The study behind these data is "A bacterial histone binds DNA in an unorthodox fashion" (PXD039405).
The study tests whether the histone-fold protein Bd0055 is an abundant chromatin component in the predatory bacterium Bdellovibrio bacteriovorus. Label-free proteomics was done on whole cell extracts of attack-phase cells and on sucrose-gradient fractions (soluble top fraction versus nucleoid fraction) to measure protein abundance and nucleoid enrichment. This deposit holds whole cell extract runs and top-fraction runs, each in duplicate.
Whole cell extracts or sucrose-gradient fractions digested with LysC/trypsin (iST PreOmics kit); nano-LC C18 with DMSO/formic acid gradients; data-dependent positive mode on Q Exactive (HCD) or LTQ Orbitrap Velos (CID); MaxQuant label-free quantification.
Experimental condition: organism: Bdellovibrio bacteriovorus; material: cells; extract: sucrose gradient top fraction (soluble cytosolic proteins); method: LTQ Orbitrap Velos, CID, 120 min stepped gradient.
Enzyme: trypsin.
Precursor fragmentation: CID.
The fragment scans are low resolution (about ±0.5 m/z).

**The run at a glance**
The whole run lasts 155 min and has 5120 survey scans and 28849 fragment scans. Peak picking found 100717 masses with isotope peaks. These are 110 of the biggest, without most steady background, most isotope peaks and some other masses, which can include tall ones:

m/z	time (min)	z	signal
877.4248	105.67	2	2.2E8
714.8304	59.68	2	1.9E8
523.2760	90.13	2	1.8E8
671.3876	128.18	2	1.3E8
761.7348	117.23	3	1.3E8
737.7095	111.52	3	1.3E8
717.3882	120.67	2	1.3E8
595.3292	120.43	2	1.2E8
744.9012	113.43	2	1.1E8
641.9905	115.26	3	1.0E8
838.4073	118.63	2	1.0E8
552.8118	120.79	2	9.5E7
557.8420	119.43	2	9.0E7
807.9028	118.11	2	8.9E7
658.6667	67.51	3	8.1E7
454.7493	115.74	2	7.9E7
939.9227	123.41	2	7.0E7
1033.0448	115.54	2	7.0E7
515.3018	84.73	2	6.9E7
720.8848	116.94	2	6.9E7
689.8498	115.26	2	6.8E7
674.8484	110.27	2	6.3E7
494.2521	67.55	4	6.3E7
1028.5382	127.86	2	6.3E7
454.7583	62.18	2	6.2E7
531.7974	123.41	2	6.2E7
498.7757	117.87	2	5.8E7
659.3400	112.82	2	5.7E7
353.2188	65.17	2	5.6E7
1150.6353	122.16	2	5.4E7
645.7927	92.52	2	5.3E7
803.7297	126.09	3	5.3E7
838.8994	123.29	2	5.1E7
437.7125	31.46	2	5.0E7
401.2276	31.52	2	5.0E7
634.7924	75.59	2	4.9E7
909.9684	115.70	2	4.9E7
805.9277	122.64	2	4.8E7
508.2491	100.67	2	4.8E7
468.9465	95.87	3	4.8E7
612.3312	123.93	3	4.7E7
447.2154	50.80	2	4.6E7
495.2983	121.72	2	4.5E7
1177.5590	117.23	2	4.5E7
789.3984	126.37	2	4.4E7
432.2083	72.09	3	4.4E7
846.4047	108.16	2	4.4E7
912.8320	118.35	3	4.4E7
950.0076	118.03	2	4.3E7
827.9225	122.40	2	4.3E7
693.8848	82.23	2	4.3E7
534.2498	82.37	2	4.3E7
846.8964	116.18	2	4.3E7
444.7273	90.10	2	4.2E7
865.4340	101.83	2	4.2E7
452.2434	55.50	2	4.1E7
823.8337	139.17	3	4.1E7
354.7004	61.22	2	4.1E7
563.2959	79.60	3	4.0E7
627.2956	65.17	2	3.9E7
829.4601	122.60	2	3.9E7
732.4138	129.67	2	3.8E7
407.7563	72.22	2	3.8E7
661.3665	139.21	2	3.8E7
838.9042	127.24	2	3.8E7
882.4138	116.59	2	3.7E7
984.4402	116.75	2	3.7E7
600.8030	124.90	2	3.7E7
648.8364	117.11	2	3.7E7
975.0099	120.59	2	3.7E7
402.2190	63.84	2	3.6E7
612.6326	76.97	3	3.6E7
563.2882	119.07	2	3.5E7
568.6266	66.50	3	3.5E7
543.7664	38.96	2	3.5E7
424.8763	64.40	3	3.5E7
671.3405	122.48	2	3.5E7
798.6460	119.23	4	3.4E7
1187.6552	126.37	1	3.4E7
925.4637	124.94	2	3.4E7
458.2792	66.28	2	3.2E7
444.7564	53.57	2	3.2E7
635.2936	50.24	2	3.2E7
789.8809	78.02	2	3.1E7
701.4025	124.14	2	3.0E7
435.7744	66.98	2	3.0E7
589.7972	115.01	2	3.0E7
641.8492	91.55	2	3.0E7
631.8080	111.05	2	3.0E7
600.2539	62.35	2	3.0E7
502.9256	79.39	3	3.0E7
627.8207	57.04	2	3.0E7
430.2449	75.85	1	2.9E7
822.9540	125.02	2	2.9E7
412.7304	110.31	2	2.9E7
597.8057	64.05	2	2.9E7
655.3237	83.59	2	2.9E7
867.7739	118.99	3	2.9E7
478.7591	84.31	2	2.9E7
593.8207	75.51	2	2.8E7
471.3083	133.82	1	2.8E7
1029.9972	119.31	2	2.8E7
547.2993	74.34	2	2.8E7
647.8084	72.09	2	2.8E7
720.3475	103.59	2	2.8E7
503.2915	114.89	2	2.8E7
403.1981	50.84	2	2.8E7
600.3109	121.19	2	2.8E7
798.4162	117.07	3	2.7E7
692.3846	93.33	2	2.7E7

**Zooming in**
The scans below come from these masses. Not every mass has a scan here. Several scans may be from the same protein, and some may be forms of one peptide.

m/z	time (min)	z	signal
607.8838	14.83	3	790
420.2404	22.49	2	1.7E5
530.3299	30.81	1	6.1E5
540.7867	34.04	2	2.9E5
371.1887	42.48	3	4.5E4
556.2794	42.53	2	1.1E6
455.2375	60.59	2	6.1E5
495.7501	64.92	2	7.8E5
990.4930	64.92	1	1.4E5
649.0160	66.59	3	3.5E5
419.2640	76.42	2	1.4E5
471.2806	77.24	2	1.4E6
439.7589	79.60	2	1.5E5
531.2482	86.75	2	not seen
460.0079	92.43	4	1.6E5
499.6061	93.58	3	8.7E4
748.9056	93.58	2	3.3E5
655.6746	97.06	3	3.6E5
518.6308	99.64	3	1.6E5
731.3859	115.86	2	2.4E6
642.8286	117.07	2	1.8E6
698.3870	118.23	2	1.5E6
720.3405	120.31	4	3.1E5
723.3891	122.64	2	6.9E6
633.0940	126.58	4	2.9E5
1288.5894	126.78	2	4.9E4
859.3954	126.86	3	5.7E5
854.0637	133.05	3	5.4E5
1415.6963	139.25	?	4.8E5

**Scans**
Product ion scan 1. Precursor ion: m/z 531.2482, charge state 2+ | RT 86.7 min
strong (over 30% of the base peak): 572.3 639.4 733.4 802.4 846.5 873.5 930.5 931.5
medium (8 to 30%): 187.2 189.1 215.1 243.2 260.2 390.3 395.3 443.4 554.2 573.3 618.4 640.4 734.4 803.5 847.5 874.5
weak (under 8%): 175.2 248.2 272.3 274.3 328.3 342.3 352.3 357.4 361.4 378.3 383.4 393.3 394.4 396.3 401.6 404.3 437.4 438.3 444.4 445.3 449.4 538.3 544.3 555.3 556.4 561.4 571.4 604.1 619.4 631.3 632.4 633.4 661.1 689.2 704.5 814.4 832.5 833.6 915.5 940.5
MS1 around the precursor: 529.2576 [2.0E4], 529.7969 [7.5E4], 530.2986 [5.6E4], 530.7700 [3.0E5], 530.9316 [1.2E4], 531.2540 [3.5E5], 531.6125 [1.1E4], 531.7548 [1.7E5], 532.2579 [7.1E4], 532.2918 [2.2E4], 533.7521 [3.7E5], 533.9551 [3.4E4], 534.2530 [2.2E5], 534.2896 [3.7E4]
Identified fragments: 248.2 y2 +TK, 361.4 y3 +L, 639.4 y5 +DY, 802.4 y6 +Y, 873.5 y7 +A, 930.5 y8 +G, 189.1 b2 +MG, 260.2 b3 +A, 538.3 b5 +YD, 814.4 b7 +YL, 915.5 b8 +T, 640.4 y5 isotope, 803.5 y6 isotope, 874.5 y7 isotope, 931.5 y8 isotope
Peptide matches:
1. MGAYDYLTK	strong
Source protein: Regulator protein pilR (pilR, Q6MMW0)

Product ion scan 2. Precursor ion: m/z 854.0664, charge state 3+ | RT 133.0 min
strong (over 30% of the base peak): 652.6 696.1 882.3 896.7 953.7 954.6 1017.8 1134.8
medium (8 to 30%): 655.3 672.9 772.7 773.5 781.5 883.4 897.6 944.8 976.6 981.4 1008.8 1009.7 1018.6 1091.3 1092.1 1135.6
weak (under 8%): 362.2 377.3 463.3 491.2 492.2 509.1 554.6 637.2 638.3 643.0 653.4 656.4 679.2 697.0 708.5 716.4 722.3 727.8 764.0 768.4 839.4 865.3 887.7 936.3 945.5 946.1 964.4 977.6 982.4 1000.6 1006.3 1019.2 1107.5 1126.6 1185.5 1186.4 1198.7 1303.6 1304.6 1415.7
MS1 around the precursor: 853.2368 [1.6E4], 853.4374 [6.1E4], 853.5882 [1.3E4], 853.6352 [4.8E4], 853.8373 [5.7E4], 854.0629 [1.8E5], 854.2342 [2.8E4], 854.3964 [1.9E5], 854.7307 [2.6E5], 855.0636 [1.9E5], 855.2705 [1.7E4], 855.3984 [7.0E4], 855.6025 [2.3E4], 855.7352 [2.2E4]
Identified fragments: 377.3 y3 +MVK, 768.4 y6 +IYD, 839.4 y7 +A, 976.6 y8 +H, 1107.5 y9 +M, 1303.6 y11 +PV, 652.6 y11(2+), 696.1 y12(2+) +S, 781.5 y14(2+) +GN, 896.7 y16(2+) +MV, 1017.8 y18(2+) +QN, 1091.3 y19(2+) +F, 1134.8 y20(2+) +S, 672.9 y18-H2O(3+), 362.2 b3-H2O, 509.1 b4-H2O, 882.3 b7-H2O, 981.4 b8-H2O, 655.3 y5 or b5, 953.7 y17(2+) or b17(2+), 1008.8 y18-H2O(2+) or y18-NH3(2+), 883.4 b7-H2O isotope, 977.6 y8 isotope, 1304.6 y11 isotope
Peptide matches:
1. EYSFQNMVGNSPVMHAIYDMVK	very strong
Source protein: Regulator protein pilR (pilR, Q6MMW0)

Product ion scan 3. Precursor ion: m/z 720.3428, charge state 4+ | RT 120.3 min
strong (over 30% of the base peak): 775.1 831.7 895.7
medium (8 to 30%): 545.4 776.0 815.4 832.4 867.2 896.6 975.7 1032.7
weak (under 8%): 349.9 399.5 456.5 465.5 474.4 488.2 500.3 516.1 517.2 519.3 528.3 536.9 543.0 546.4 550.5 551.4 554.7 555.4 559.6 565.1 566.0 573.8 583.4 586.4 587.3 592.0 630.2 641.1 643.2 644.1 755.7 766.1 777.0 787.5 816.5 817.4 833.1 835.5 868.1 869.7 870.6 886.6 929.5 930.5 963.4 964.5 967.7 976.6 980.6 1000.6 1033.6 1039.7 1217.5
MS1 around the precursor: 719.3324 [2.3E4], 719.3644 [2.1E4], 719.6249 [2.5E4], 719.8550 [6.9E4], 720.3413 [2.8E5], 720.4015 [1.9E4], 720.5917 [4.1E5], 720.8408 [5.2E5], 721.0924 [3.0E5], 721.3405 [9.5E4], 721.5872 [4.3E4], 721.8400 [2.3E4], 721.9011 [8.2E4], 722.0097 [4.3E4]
Identified fragments: 835.5 y7, 964.5 y8 +E, 775.1 y13(2+), 831.7 y14(2+) +I, 867.2 y15(2+) +A, 895.7 y16(2+) +G, 975.7 y17(2+) +C(cam), 1032.7 y18(2+) +N, 516.1 b4, 815.4 b7 +VTV, 929.5 b8 +N, 545.4 b9(2+) +C(cam), 573.8 b10(2+) +G, 1217.5 b11 +A, 587.3 a5, 816.5 b7 isotope
Peptide matches:
1. DRPFVTVNC(cam)GAIPENLMESEMFGHK	very strong
Source protein: Regulator protein pilR (pilR, Q6MMW0)

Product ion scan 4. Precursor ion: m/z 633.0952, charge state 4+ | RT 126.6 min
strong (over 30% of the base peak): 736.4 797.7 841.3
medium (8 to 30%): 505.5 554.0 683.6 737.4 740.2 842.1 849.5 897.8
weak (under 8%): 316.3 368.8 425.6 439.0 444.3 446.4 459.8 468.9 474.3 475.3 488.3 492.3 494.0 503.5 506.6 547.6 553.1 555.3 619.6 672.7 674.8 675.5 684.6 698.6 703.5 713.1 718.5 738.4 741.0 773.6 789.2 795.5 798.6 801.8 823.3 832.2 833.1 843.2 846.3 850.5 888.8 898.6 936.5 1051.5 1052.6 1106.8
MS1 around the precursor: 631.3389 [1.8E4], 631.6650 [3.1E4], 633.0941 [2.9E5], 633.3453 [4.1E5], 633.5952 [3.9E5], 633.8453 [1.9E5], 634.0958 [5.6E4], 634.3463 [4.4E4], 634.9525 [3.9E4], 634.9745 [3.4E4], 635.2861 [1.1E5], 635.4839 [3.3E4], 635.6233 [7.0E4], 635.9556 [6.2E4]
Identified fragments: 505.5 y9(2+), 554.0 y10(2+) +P, 619.6 y11(2+) +M, 683.6 y12(2+) +Q, 740.2 y13(2+) +L, 797.7 y14(2+) +D, 841.3 y15(2+) +S, 897.8 y16(2+) +I, 736.4 b6, 849.5 b7 +I, 468.9 b8(2+) +S, 1051.5 b9 +D, 737.4 b6 isotope, 850.5 b7 isotope, 1052.6 b9 isotope
Peptide matches:
1. KTFDMIISDLQMPHVTGIELLK	very strong
Source protein: Regulator protein pilR (pilR, Q6MMW0)

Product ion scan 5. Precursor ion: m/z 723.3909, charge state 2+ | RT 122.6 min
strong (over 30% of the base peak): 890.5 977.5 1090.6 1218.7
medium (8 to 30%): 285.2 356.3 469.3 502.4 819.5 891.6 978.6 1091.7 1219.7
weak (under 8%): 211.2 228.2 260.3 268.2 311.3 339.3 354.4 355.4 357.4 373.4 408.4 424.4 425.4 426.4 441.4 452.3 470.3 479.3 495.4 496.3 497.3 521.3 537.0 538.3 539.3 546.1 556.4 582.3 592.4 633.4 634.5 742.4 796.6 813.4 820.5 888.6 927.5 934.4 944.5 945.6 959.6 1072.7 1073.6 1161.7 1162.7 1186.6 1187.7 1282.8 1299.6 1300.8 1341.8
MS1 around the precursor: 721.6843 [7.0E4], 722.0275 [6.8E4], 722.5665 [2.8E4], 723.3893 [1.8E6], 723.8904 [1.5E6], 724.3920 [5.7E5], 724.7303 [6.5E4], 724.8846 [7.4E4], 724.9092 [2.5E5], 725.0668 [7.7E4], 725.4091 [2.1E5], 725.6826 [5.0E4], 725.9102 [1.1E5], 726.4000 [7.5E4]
Identified fragments: 373.4 y3 +ILK, 502.4 y4 +E, 633.4 y5 +M, 819.5 y7 +DA, 890.5 y8 +A, 977.5 y9 +S, 1090.6 y10 +I, 1161.7 y11 +A, 1218.7 y12 +G, 228.2 b2 +NI, 285.2 b3 +G, 469.3 b5 +AI, 556.4 b6 +S, 742.4 b8 +AD, 813.4 b9 +A, 944.5 b10 +M, 1186.6 b12 +EI, 1299.6 b13 +L, 959.6 y9-H2O, 268.2 b3-NH3, 339.3 b4-NH3, 452.3 b5-NH3, 539.3 b6-NH3, 441.4 a5, 356.3 b4 or y3-NH3, 470.3 b5 isotope, 634.5 y5 isotope, 820.5 y7 isotope, 891.6 y8 isotope, 945.6 b10 isotope, 978.6 y9 isotope, 1091.7 y10 isotope, 1162.7 y11 isotope, 1187.7 b12 isotope, 1219.7 y12 isotope, 1300.8 b13 isotope
Peptide matches:
1. NIGAISADAMEILK	very strong
Source protein: Regulator protein pilR (pilR, Q6MMW0)

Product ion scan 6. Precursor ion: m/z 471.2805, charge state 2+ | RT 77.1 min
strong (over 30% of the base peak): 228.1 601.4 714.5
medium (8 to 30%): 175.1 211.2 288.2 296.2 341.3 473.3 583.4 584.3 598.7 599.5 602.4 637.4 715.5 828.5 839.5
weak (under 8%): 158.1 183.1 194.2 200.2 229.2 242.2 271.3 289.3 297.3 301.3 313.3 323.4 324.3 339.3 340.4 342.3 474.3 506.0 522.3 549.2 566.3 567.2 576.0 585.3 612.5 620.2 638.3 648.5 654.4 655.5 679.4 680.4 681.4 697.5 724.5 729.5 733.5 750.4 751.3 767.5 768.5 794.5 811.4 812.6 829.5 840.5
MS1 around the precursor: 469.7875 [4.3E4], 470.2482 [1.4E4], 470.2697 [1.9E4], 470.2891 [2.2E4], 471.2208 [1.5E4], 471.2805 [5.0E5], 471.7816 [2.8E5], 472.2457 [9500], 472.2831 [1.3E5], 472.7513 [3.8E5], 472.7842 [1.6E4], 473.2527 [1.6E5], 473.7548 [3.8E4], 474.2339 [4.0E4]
Identified fragments: 175.1 y1 +R, 288.2 y2 +L, 473.3 y4 +NA, 601.4 y5 +Q, 714.5 y6 +I, 828.5 y7 +N, 228.1 b2 +LN, 341.3 b3 +I, 583.4 b5 +QN, 654.4 b6 +A, 767.5 b7 +L, 584.3 y5-NH3, 697.5 y6-NH3, 811.4 y7-NH3, 211.2 b2-NH3, 323.4 b3-H2O, 324.3 b3-NH3, 566.3 b5-NH3, 637.4 b6-NH3, 750.4 b7-NH3, 200.2 a2, 313.3 a3, 474.3 y4 isotope, 585.3 y5-NH3 isotope, 602.4 y5 isotope, 638.3 b6-NH3 isotope, 655.5 b6 isotope, 715.5 y6 isotope, 751.3 b7-NH3 isotope, 768.5 b7 isotope, 812.6 y7-NH3 isotope, 829.5 y7 isotope
Peptide matches:
1. LNIQNALR	very strong
Source protein: Regulator protein pilR (pilR, Q6MMW0)

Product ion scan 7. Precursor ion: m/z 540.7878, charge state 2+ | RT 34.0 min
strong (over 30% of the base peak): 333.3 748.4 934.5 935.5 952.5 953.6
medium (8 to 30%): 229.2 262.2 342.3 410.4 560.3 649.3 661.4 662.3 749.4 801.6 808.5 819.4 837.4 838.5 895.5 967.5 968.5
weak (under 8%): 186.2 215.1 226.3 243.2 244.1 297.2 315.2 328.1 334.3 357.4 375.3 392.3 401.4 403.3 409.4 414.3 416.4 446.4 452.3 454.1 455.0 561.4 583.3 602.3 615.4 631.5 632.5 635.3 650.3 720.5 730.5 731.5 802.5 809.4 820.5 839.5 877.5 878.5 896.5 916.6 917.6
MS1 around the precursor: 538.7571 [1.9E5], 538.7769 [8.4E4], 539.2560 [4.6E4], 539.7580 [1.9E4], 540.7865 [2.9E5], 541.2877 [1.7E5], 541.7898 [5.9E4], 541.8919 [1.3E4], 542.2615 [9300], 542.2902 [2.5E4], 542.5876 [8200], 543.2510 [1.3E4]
Identified fragments: 262.2 y2 +DK, 333.3 y3 +A, 560.3 y6 +GAV, 661.4 y7 +T, 808.5 y8 +F, 895.5 y9 +S, 952.5 y10 +G, 186.2 b2 +KG, 649.3 b7, 748.4 b8 +V, 819.4 b9 +A, 410.4 b9(2+), 934.5 b10 +D, 315.2 y3-H2O, 414.3 y4-H2O, 877.5 y9-H2O, 403.3 b4-NH3, 730.5 b8-H2O, 801.6 b9-H2O, 392.3 a4, 720.5 a8, 650.3 b7 isotope, 662.3 y7 isotope, 749.4 b8 isotope, 809.4 y8 isotope, 820.5 b9 isotope, 896.5 y9 isotope, 935.5 b10 isotope, 953.6 y10 isotope
Peptide matches:
1. KGSFTGAVADK	very strong
Source protein: Regulator protein pilR (pilR, Q6MMW0)

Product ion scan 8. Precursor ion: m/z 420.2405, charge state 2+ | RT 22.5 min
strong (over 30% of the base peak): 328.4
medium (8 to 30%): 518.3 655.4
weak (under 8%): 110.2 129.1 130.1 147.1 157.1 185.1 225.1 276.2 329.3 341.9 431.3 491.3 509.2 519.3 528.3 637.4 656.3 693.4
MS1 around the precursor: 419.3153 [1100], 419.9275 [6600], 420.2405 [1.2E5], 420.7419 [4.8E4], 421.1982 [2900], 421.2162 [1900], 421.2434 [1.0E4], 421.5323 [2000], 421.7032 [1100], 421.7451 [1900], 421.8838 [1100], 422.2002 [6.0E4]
Identified fragments: 147.1 y1 +K, 431.3 y5, 518.3 y6 +S, 655.4 y7 +H, 328.4 y7(2+), 693.4 b8, 129.1 y1-H2O, 637.4 y7-H2O, 157.1 a2, 509.2 a6, 110.2 immonium H, 656.3 y7 isotope
Peptide matches:
1. AIHSAGGVK	very strong
Source protein: Regulator protein pilR (pilR, Q6MMW0)

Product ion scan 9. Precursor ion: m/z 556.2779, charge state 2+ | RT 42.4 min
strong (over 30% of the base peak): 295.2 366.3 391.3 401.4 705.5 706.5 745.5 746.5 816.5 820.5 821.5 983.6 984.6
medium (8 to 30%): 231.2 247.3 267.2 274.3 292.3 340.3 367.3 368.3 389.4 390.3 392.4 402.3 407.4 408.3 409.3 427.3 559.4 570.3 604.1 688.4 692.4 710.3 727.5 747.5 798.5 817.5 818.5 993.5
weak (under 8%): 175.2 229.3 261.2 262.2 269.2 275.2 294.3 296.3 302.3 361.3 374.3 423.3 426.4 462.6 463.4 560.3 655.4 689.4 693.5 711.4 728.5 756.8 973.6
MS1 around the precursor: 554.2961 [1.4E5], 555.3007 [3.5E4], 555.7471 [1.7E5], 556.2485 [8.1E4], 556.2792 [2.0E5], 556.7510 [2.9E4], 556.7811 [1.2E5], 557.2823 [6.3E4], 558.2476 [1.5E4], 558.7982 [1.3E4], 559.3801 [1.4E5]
Identified fragments: 175.2 y1 +R, 705.5 y6, 820.5 y7 +D, 983.6 y8 +Y, 292.3 b2 +KY, 407.4 b3 +D, 570.3 b4 +Y, 688.4 y6-NH3, 389.4 b3-H2O, 390.3 b3-NH3, 274.3 y2 or b2-H2O, 689.4 y6-NH3 isotope, 706.5 y6 isotope, 821.5 y7 isotope, 984.6 y8 isotope
Peptide matches:
1. KYDYPGNVR	very strong
Source protein: Regulator protein pilR (pilR, Q6MMW0)

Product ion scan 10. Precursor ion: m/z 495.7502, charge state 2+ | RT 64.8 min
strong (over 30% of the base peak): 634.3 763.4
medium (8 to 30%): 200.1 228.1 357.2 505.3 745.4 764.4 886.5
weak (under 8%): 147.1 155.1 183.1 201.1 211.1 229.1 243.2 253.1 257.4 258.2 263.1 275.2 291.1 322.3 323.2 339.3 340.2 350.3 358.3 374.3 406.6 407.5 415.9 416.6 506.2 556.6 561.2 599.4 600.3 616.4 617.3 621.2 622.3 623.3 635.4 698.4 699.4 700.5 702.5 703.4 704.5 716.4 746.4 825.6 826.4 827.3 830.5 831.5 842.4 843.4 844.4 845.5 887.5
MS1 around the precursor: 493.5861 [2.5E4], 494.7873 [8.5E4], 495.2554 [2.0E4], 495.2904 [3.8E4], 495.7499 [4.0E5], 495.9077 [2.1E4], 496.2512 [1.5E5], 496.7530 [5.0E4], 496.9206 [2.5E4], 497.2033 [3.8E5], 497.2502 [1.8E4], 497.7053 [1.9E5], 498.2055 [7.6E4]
Identified fragments: 275.2 y2 +QK, 505.3 y4 +MV, 634.3 y5 +E, 763.4 y6 +E, 228.1 b2 +NL, 716.4 b6, 844.4 b7 +Q, 616.4 y5-H2O, 745.4 y6-H2O, 211.1 b2-NH3, 340.2 b3-NH3, 699.4 b6-NH3, 200.1 a2, 357.2 b3 or y3-NH3, 506.2 y4 isotope, 635.4 y5 isotope, 700.5 b6-NH3 isotope, 764.4 y6 isotope, 845.5 b7 isotope
Peptide matches:
1. NLEEMVQK	very strong
Source protein: Regulator protein pilR (pilR, Q6MMW0)

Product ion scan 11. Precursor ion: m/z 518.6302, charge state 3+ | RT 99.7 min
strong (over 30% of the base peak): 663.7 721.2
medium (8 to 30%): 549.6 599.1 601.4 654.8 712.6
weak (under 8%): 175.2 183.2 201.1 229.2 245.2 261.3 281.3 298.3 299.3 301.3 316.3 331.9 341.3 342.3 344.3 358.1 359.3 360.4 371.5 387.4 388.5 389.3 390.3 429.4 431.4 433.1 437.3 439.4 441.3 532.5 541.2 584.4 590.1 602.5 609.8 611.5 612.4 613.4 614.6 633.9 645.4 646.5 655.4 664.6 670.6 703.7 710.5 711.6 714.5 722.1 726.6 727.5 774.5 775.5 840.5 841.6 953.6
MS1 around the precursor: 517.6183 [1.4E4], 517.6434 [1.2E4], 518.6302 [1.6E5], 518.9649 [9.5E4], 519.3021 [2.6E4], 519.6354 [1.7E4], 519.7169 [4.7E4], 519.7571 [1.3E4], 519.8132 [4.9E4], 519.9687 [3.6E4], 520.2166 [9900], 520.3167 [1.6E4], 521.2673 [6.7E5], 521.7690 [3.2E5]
Against scan 6, the neutral mass is about 612.32 Da heavier. Shared peaks include that scan's y1, y5 and y6. Moved by the same mass: scan 6's b2 to 840.5 (b7 here), b3 to 953.6 (b8 here).
Identified fragments: 175.2 y1 +R, 359.3 y3 +AL, 601.4 y5 +QN, 714.5 y6 +I, 549.6 y9(2+) +RLN, 599.1 y10(2+) +V, 663.7 y11(2+) +E, 721.2 y12(2+) +D, 229.2 b2 +ID, 726.6 b6, 840.5 b7 +N, 953.6 b8 +I, 342.3 y3-NH3, 712.6 y12-NH3(2+), 201.1 a2, 654.8 y11-H2O(2+) or y11-NH3(2+), 360.4 y3 isotope, 602.5 y5 isotope, 841.6 b7 isotope
Peptide matches:
1. IDEVRLNIQNALR	very strong
Source protein: Regulator protein pilR (pilR, Q6MMW0)

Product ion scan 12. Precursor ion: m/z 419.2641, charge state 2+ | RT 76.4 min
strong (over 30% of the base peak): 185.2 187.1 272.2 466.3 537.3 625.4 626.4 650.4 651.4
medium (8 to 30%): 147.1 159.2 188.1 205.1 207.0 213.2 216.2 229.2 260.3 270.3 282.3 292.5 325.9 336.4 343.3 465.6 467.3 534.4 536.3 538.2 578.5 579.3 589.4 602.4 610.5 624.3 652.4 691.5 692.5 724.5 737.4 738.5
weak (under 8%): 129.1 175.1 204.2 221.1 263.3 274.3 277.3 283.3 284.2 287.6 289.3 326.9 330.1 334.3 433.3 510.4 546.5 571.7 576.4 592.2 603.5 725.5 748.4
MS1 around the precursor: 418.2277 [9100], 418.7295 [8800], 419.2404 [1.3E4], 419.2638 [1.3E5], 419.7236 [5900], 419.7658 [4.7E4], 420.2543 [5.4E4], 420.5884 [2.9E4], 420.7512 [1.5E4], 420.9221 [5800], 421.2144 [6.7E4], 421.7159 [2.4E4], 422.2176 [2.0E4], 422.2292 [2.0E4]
Identified fragments: 147.1 y1 +K, 260.3 y2 +I, 510.4 y4 +HL, 625.4 y5 +D, 738.5 y6 +I, 213.2 b2 +VI, 578.5 b5 +DHL, 691.5 b6 +I, 129.1 y1-H2O, 185.2 a2, 626.4 y5 isotope, 692.5 b6 isotope
Peptide matches:
1. VIDHLIK	moderate
2. VLLDLHK	very weak
The evidence is split between these peptides.
Source protein: Relaxosome protein TraY (traY, P06627, Escherichia coli), if the peptide is right

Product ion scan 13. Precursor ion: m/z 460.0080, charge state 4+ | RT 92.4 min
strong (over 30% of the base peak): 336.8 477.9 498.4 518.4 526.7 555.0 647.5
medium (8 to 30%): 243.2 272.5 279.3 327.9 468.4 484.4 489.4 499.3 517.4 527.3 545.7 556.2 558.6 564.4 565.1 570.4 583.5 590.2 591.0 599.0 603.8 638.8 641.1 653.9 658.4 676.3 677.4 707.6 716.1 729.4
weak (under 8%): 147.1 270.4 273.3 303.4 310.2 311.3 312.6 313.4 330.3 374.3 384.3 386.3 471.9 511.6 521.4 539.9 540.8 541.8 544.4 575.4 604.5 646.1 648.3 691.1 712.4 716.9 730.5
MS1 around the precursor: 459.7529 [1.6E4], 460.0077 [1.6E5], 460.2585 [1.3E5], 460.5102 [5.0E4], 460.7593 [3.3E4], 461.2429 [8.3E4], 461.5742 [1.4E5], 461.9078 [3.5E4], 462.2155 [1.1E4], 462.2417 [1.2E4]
Identified fragments: 147.1 y1 +K, 544.4 y4 +HFL, 658.4 y5 +N, 729.4 y6 +A, 583.5 y10(2+), 641.1 y11(2+) +D, 279.3 b4(2+), 336.8 b5(2+) +D, 498.4 b8(2+) +IPL, 555.0 b9(2+) +L, 590.2 b10(2+) +A, 647.5 b11(2+) +N, 716.1 b12(2+) +H, 477.9 b12(3+), 243.2 y2-NH3, 712.4 y6-NH3, 489.4 b8-H2O(2+), 526.7 y9(2+) or b13(3+), 730.5 y6 isotope
Peptide matches:
1. ERRDDIPLLANHFLK	very strong
Source protein: Regulator protein pilR (pilR, Q6MMW0)

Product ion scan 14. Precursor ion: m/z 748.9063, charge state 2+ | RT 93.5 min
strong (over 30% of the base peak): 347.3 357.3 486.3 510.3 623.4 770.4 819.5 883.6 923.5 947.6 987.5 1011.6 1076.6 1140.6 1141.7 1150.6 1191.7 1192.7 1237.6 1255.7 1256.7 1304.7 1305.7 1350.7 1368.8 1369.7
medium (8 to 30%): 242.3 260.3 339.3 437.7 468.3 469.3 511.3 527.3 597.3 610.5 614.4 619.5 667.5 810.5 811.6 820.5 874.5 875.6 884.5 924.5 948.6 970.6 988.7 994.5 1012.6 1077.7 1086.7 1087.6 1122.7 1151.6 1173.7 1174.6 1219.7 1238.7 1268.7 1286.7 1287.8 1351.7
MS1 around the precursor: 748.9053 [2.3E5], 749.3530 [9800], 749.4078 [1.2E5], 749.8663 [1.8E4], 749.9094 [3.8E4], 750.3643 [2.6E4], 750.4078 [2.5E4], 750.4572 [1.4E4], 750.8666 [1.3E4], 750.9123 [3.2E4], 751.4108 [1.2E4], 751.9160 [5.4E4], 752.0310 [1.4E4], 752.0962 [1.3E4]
Identified fragments: 260.3 y2 +LK, 347.3 y3 +S, 510.3 y4 +Y, 623.4 y5 +I, 770.4 y6 +M(ox), 883.6 y7 +L, 1011.6 y8 +Q, 1140.6 y9 +E, 1255.7 y10 +D, 1368.8 y11 +L, 242.3 b2 +KL, 357.3 b3 +D, 486.3 b4 +E, 614.4 b5 +Q, 874.5 b7 +LM(ox), 987.5 b8 +I, 1150.6 b9 +Y, 1237.6 b10 +S, 1350.7 b11 +L, 339.3 b3-H2O, 468.3 b4-H2O, 597.3 b5-NH3, 970.6 b8-NH3, 619.5 b10(2+) or y10-H2O(2+), 511.3 y4 isotope, 875.6 b7 isotope, 884.5 y7 isotope, 988.7 b8 isotope, 1012.6 y8 isotope, 1141.7 y9 isotope, 1151.6 b9 isotope, 1238.7 b10 isotope, 1256.7 y10 isotope, 1369.7 y11 isotope
Peptide matches:
1. KLDEQLM(ox)IYSLK	very strong
Source protein: Uncharacterized protein (Bd1319, Q6MND9)

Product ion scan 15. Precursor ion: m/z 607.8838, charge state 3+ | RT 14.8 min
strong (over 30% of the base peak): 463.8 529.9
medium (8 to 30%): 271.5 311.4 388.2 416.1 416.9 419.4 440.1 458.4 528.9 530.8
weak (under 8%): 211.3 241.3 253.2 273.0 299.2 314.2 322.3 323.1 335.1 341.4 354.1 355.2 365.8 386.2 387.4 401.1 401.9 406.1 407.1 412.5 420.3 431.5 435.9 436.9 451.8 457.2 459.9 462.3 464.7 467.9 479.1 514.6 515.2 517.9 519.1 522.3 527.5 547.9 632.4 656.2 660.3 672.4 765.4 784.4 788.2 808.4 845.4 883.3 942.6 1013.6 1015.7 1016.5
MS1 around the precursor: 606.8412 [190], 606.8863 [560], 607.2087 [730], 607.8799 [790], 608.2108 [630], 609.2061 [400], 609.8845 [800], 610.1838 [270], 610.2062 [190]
Identified fragments: none made
Peptide matches: unassigned

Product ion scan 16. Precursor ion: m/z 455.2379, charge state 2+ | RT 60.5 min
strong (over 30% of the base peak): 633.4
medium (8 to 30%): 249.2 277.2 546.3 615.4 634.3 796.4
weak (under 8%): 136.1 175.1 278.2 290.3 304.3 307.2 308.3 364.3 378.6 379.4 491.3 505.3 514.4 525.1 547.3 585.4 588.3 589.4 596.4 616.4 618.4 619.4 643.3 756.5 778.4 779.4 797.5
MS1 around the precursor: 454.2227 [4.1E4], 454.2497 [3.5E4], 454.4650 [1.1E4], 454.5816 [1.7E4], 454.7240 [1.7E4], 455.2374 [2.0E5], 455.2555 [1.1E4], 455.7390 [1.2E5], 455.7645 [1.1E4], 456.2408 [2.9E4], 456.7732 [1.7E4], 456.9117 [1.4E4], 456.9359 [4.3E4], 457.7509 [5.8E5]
Identified fragments: 304.3 y2 +ER, 546.3 y4 +LE, 633.4 y5 +S, 796.4 y6 +Y, 277.2 b2 +IY, 364.3 b3 +S, 615.4 y5-H2O, 308.3 y5-H2O(2+), 778.4 y6-H2O, 249.2 a2, 136.1 immonium Y, 547.3 y4 isotope, 634.3 y5 isotope, 797.5 y6 isotope
Peptide matches:
1. IYSLEER	very strong
Source protein: Uncharacterized protein (Bd1319, Q6MND9)

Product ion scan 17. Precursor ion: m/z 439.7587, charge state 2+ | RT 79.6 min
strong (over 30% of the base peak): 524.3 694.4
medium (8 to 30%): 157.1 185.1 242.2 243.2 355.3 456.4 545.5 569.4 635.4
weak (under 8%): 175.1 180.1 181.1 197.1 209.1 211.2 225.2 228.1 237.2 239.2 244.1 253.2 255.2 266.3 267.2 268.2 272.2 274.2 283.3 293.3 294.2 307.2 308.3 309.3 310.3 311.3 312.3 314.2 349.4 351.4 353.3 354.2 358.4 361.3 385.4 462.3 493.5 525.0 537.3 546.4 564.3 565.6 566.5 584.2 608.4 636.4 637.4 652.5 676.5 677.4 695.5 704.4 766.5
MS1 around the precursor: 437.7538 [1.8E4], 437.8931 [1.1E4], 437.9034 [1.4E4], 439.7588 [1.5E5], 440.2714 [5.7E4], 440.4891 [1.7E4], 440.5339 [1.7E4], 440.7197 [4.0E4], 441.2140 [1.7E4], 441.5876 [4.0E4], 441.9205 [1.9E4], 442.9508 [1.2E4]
Identified fragments: 175.1 y1 +R, 274.2 y2 +V, 524.3 y4 +SY, 694.4 y6 +GL, 185.1 b2 +AL, 242.2 b3 +G, 355.3 b4 +L, 704.4 b7 +SYV, 157.1 a2 or y1-H2O, 695.5 y6 isotope
Peptide matches:
1. ALGLSYVR	very strong
Source protein: 3-deoxy-D-manno-octulosonic acid transferase (kdtA, Q6MKM1)

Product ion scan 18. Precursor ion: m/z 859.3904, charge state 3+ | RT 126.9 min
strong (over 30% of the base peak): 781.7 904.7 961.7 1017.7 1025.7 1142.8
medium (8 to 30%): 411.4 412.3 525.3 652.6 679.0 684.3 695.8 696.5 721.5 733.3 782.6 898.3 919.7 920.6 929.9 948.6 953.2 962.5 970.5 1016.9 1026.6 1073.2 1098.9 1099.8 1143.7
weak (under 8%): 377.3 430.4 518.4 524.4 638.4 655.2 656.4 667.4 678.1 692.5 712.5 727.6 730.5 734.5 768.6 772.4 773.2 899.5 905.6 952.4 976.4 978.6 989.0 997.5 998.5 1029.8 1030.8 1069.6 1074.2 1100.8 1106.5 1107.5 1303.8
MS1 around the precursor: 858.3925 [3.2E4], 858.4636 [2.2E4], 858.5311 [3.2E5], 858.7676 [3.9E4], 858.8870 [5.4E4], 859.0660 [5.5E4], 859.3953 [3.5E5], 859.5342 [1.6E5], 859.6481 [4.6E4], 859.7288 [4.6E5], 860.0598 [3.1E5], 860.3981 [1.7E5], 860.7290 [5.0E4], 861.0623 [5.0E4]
Compared with scan 2, this peptide measures about 15.97 Da heavier. Shared peaks include scan 2's y3, y6, y8, y9, y11, y11(2+), y12(2+) and y14(2+). Shifted by that mass, divided by the ion's charge: that scan's y16(2+) to 904.7, y18(2+) to 1025.7, y19(2+) to 1098.9, y20(2+) to 1142.8.
Identified fragments: 377.3 y3 +MVK, 768.6 y6 +IYD, 976.4 y8 +HA, 1107.5 y9 +M, 1303.8 y11 +PV, 652.6 y11(2+), 695.8 y12(2+) +S, 781.7 y14(2+) +GN, 904.7 y16(2+) +M(ox)V, 1025.7 y18(2+) +QN, 684.3 y18(3+), 1098.9 y19(2+) +F, 733.3 y19(3+), 1142.8 y20(2+) +S, 898.3 b7-H2O, 997.5 b8-H2O, 998.5 b8-NH3, 961.7 y17(2+) or b17(2+), 899.5 b7-H2O isotope
Peptide matches:
1. EYSFQNM(ox)VGNSPVMHAIYDMVK	very strong
Source protein: Regulator protein pilR (pilR, Q6MMW0)

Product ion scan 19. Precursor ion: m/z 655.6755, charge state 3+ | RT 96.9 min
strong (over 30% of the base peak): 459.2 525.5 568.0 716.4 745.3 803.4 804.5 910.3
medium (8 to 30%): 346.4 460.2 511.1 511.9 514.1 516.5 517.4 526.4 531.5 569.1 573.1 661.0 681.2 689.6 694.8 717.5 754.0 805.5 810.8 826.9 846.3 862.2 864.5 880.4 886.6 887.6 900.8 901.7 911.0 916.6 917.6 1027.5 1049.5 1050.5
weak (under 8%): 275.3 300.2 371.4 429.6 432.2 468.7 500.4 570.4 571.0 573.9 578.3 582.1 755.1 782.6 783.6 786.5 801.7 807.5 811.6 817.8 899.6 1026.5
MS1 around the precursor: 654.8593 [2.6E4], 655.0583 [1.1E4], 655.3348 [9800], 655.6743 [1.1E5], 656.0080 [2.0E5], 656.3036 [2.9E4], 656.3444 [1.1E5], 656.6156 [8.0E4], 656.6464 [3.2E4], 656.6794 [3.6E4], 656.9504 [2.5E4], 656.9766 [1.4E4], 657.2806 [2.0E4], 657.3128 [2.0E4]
Identified fragments: 275.3 y2 +QK, 346.4 y3 +A, 716.4 y7, 803.4 y8 +S, 916.6 y9 +L, 862.2 y16(2+), 886.6 b8, 1049.5 b9 +Y, 525.5 b9(2+), 582.1 b10(2+) +L, 661.0 b12(2+) +SA, 689.6 b13(2+) +G, 754.0 b14(2+) +E, 810.8 b15(2+) +I, 846.3 b16(2+) +A, 910.3 b17(2+) +Q, 786.5 y8-NH3, 899.6 y9-NH3, 573.1 b10-H2O(2+), 371.4 a3, 459.2 y4 or y9(2+), 745.3 b14-H2O(2+) or b14-NH3(2+), 717.5 y7 isotope, 804.5 y8 isotope, 1050.5 b9 isotope
Peptide matches:
1. IERGEGPFYLSAGEIAQK	very strong
Source protein: Uncharacterized protein (Bd1319, Q6MND9)

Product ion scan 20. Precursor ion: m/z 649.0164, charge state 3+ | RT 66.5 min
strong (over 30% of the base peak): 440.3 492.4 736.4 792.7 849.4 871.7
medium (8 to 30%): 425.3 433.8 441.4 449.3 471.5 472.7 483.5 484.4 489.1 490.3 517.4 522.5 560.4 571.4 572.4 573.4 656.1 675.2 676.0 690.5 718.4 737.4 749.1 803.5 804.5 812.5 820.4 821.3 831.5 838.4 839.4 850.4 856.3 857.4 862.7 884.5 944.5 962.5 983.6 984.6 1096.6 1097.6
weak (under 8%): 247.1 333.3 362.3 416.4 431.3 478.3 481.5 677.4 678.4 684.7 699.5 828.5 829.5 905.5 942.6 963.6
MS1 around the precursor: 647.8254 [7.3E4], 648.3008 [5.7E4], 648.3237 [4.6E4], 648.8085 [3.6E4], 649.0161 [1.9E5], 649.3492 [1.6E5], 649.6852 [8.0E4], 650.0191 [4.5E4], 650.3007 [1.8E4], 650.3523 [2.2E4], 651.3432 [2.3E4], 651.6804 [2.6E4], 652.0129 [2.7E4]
Identified fragments: 362.3 y4, 449.3 y5 +S, 736.4 y8 +TGE, 849.4 y9 +I, 425.3 y9(2+), 962.5 y10 +L, 572.4 b5, 884.5 b8 +PTN, 983.6 b9 +V, 492.4 b9(2+), 1096.6 b10 +L, 656.1 b12(2+) +IT, 684.7 b13(2+) +G, 749.1 b14(2+) +E, 792.7 b15(2+) +S, 871.7 b17(2+) +GT, 431.3 y5-H2O, 560.4 y6-H2O, 718.4 y8-H2O, 831.5 y9-H2O, 416.4 y9-H2O(2+), 944.5 y10-H2O, 522.5 y11-H2O(2+), 678.4 y14-H2O(2+), 483.5 b9-H2O(2+), 862.7 b17-H2O(2+), 737.4 y8 isotope, 850.4 y9 isotope, 963.6 y10 isotope, 984.6 b9 isotope, 1097.6 b10 isotope
Peptide matches:
1. RVSQTPTNVLITGESGTGK	very strong
Source protein: Regulator protein pilR (pilR, Q6MMW0)

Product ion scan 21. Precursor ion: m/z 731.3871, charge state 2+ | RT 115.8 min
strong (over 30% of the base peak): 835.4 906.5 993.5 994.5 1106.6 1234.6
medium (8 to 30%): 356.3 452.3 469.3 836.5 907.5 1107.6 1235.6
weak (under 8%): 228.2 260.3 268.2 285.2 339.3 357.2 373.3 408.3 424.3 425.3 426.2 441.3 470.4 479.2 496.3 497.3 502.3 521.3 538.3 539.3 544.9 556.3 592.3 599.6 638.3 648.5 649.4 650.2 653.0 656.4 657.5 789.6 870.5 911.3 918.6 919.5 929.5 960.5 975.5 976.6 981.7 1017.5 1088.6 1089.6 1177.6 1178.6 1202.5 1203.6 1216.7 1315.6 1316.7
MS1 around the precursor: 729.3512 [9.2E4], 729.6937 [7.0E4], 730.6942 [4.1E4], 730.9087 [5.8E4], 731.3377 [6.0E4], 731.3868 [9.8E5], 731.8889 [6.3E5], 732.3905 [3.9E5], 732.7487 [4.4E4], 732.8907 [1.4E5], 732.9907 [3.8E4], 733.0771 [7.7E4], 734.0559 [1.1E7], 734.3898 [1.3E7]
Relative to scan 5, this peptide measures about 15.99 Da heavier. The peaks in common include scan 5's b2, b3, b5, b6, y3 and y4. Shifted by that mass: that scan's b10 to 960.5, b12 to 1202.5, b13 to 1315.6, y5 to 649.4, y7 to 835.4.
Identified fragments: 260.3 y2 +LK, 373.3 y3 +I, 502.3 y4 +E, 649.4 y5 +M(ox), 835.4 y7 +DA, 906.5 y8 +A, 993.5 y9 +S, 1106.6 y10 +I, 1177.6 y11 +A, 1234.6 y12 +G, 228.2 b2 +NI, 285.2 b3 +G, 469.3 b5 +AI, 556.3 b6 +S, 960.5 b10, 1202.5 b12 +EI, 1315.6 b13 +L, 975.5 y9-H2O, 1088.6 y10-H2O, 1216.7 y12-H2O, 268.2 b3-NH3, 339.3 b4-NH3, 452.3 b5-NH3, 538.3 b6-H2O, 539.3 b6-NH3, 441.3 a5, 356.3 b4 or y3-NH3, 470.4 b5 isotope, 650.2 y5 isotope, 836.5 y7 isotope, 907.5 y8 isotope, 976.6 y9-H2O isotope, 994.5 y9 isotope, 1107.6 y10 isotope, 1178.6 y11 isotope, 1203.6 b12 isotope, 1235.6 y12 isotope, 1316.7 b13 isotope
Peptide matches:
1. NIGAISADAM(ox)EILK	very strong
Source protein: Regulator protein pilR (pilR, Q6MMW0)

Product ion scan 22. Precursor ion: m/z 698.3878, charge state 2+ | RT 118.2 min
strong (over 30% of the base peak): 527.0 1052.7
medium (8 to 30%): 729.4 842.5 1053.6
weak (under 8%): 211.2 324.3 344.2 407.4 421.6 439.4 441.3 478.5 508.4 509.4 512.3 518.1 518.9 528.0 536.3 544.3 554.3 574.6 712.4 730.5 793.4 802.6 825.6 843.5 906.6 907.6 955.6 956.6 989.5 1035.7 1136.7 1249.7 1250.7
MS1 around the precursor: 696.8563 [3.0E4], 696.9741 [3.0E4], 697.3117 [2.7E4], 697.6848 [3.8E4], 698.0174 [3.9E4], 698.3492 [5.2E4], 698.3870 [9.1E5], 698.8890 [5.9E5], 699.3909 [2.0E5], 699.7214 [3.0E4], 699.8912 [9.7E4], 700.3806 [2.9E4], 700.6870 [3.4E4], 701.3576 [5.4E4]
Identified fragments: 407.4 y3 +FLK, 544.3 y4 +H, 729.4 y6 +AN, 842.5 y7 +L, 955.6 y8 +L, 478.5 y8(2+), 1052.7 y9 +P, 527.0 y9(2+), 441.3 b4, 554.3 b5 +L, 1136.7 b10, 1249.7 b11 +L, 536.3 b5-H2O, 730.5 y6 isotope, 843.5 y7 isotope, 956.6 y8 isotope, 1053.6 y9 isotope, 1250.7 b11 isotope
Peptide matches:
1. DDIPLLANHFLK	weak
2. EDVPLLANHFLK	weak
The evidence is split between these peptides.
Source protein: Regulator protein pilR (pilR, Q6MMW0), if the peptide is right

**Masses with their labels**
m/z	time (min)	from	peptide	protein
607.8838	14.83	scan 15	no label	-
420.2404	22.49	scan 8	AIHSAGGVK	pilR
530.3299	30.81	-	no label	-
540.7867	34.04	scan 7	KGSFTGAVADK	pilR
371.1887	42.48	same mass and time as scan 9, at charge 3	KYDYPGNVR	pilR
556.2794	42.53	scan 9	KYDYPGNVR	pilR
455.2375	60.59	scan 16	IYSLEER	Uncharacterized protein (Q6MND9)
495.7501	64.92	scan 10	NLEEMVQK	pilR
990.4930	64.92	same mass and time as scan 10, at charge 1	NLEEMVQK	pilR
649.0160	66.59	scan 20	RVSQTPTNVLITGESGTGK	pilR
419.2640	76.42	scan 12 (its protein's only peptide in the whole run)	VIDHLIK (uncertain)	traY, if the peptide is right (rests on one peptide)
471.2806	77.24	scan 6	LNIQNALR	pilR
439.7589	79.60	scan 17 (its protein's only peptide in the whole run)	ALGLSYVR	kdtA (rests on one peptide)
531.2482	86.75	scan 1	MGAYDYLTK	pilR
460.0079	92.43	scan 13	ERRDDIPLLANHFLK	pilR
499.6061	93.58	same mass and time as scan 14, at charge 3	KLDEQLM(ox)IYSLK	Uncharacterized protein (Q6MND9)
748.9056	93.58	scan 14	KLDEQLM(ox)IYSLK	Uncharacterized protein (Q6MND9)
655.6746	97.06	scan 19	IERGEGPFYLSAGEIAQK	Uncharacterized protein (Q6MND9)
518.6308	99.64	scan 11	IDEVRLNIQNALR	pilR
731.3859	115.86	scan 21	NIGAISADAM(ox)EILK	pilR
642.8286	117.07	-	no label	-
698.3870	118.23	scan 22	DDIPLLANHFLK (uncertain)	pilR, if the peptide is right
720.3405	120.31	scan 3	DRPFVTVNC(cam)GAIPENLMESEMFGHK	pilR
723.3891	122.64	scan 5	NIGAISADAMEILK	pilR
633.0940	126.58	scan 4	KTFDMIISDLQMPHVTGIELLK	pilR
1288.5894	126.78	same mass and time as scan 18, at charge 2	EYSFQNM(ox)VGNSPVMHAIYDMVK	pilR
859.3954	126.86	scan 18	EYSFQNM(ox)VGNSPVMHAIYDMVK	pilR
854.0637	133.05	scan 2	EYSFQNMVGNSPVMHAIYDMVK	pilR
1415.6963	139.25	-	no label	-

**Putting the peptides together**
- Scans 1, 2, 3, 4, 5, 6, 7, 8, 9, 10, 11, 13, 18, 20 and 21: 13 peptides of Regulator protein pilR (pilR, Q6MMW0). These scans cover residues 45-66, 95-103, 107-119, 137-177, 192-227, 286-293, 316-330, 339-361 and 426-434 of its 468 residues. Scan 22 may belong here too.
- Scans 14, 16 and 19: 3 peptides of Uncharacterized protein (Bd1319, Q6MND9). These scans cover residues 61-67 and 278-307 of its 310 residues.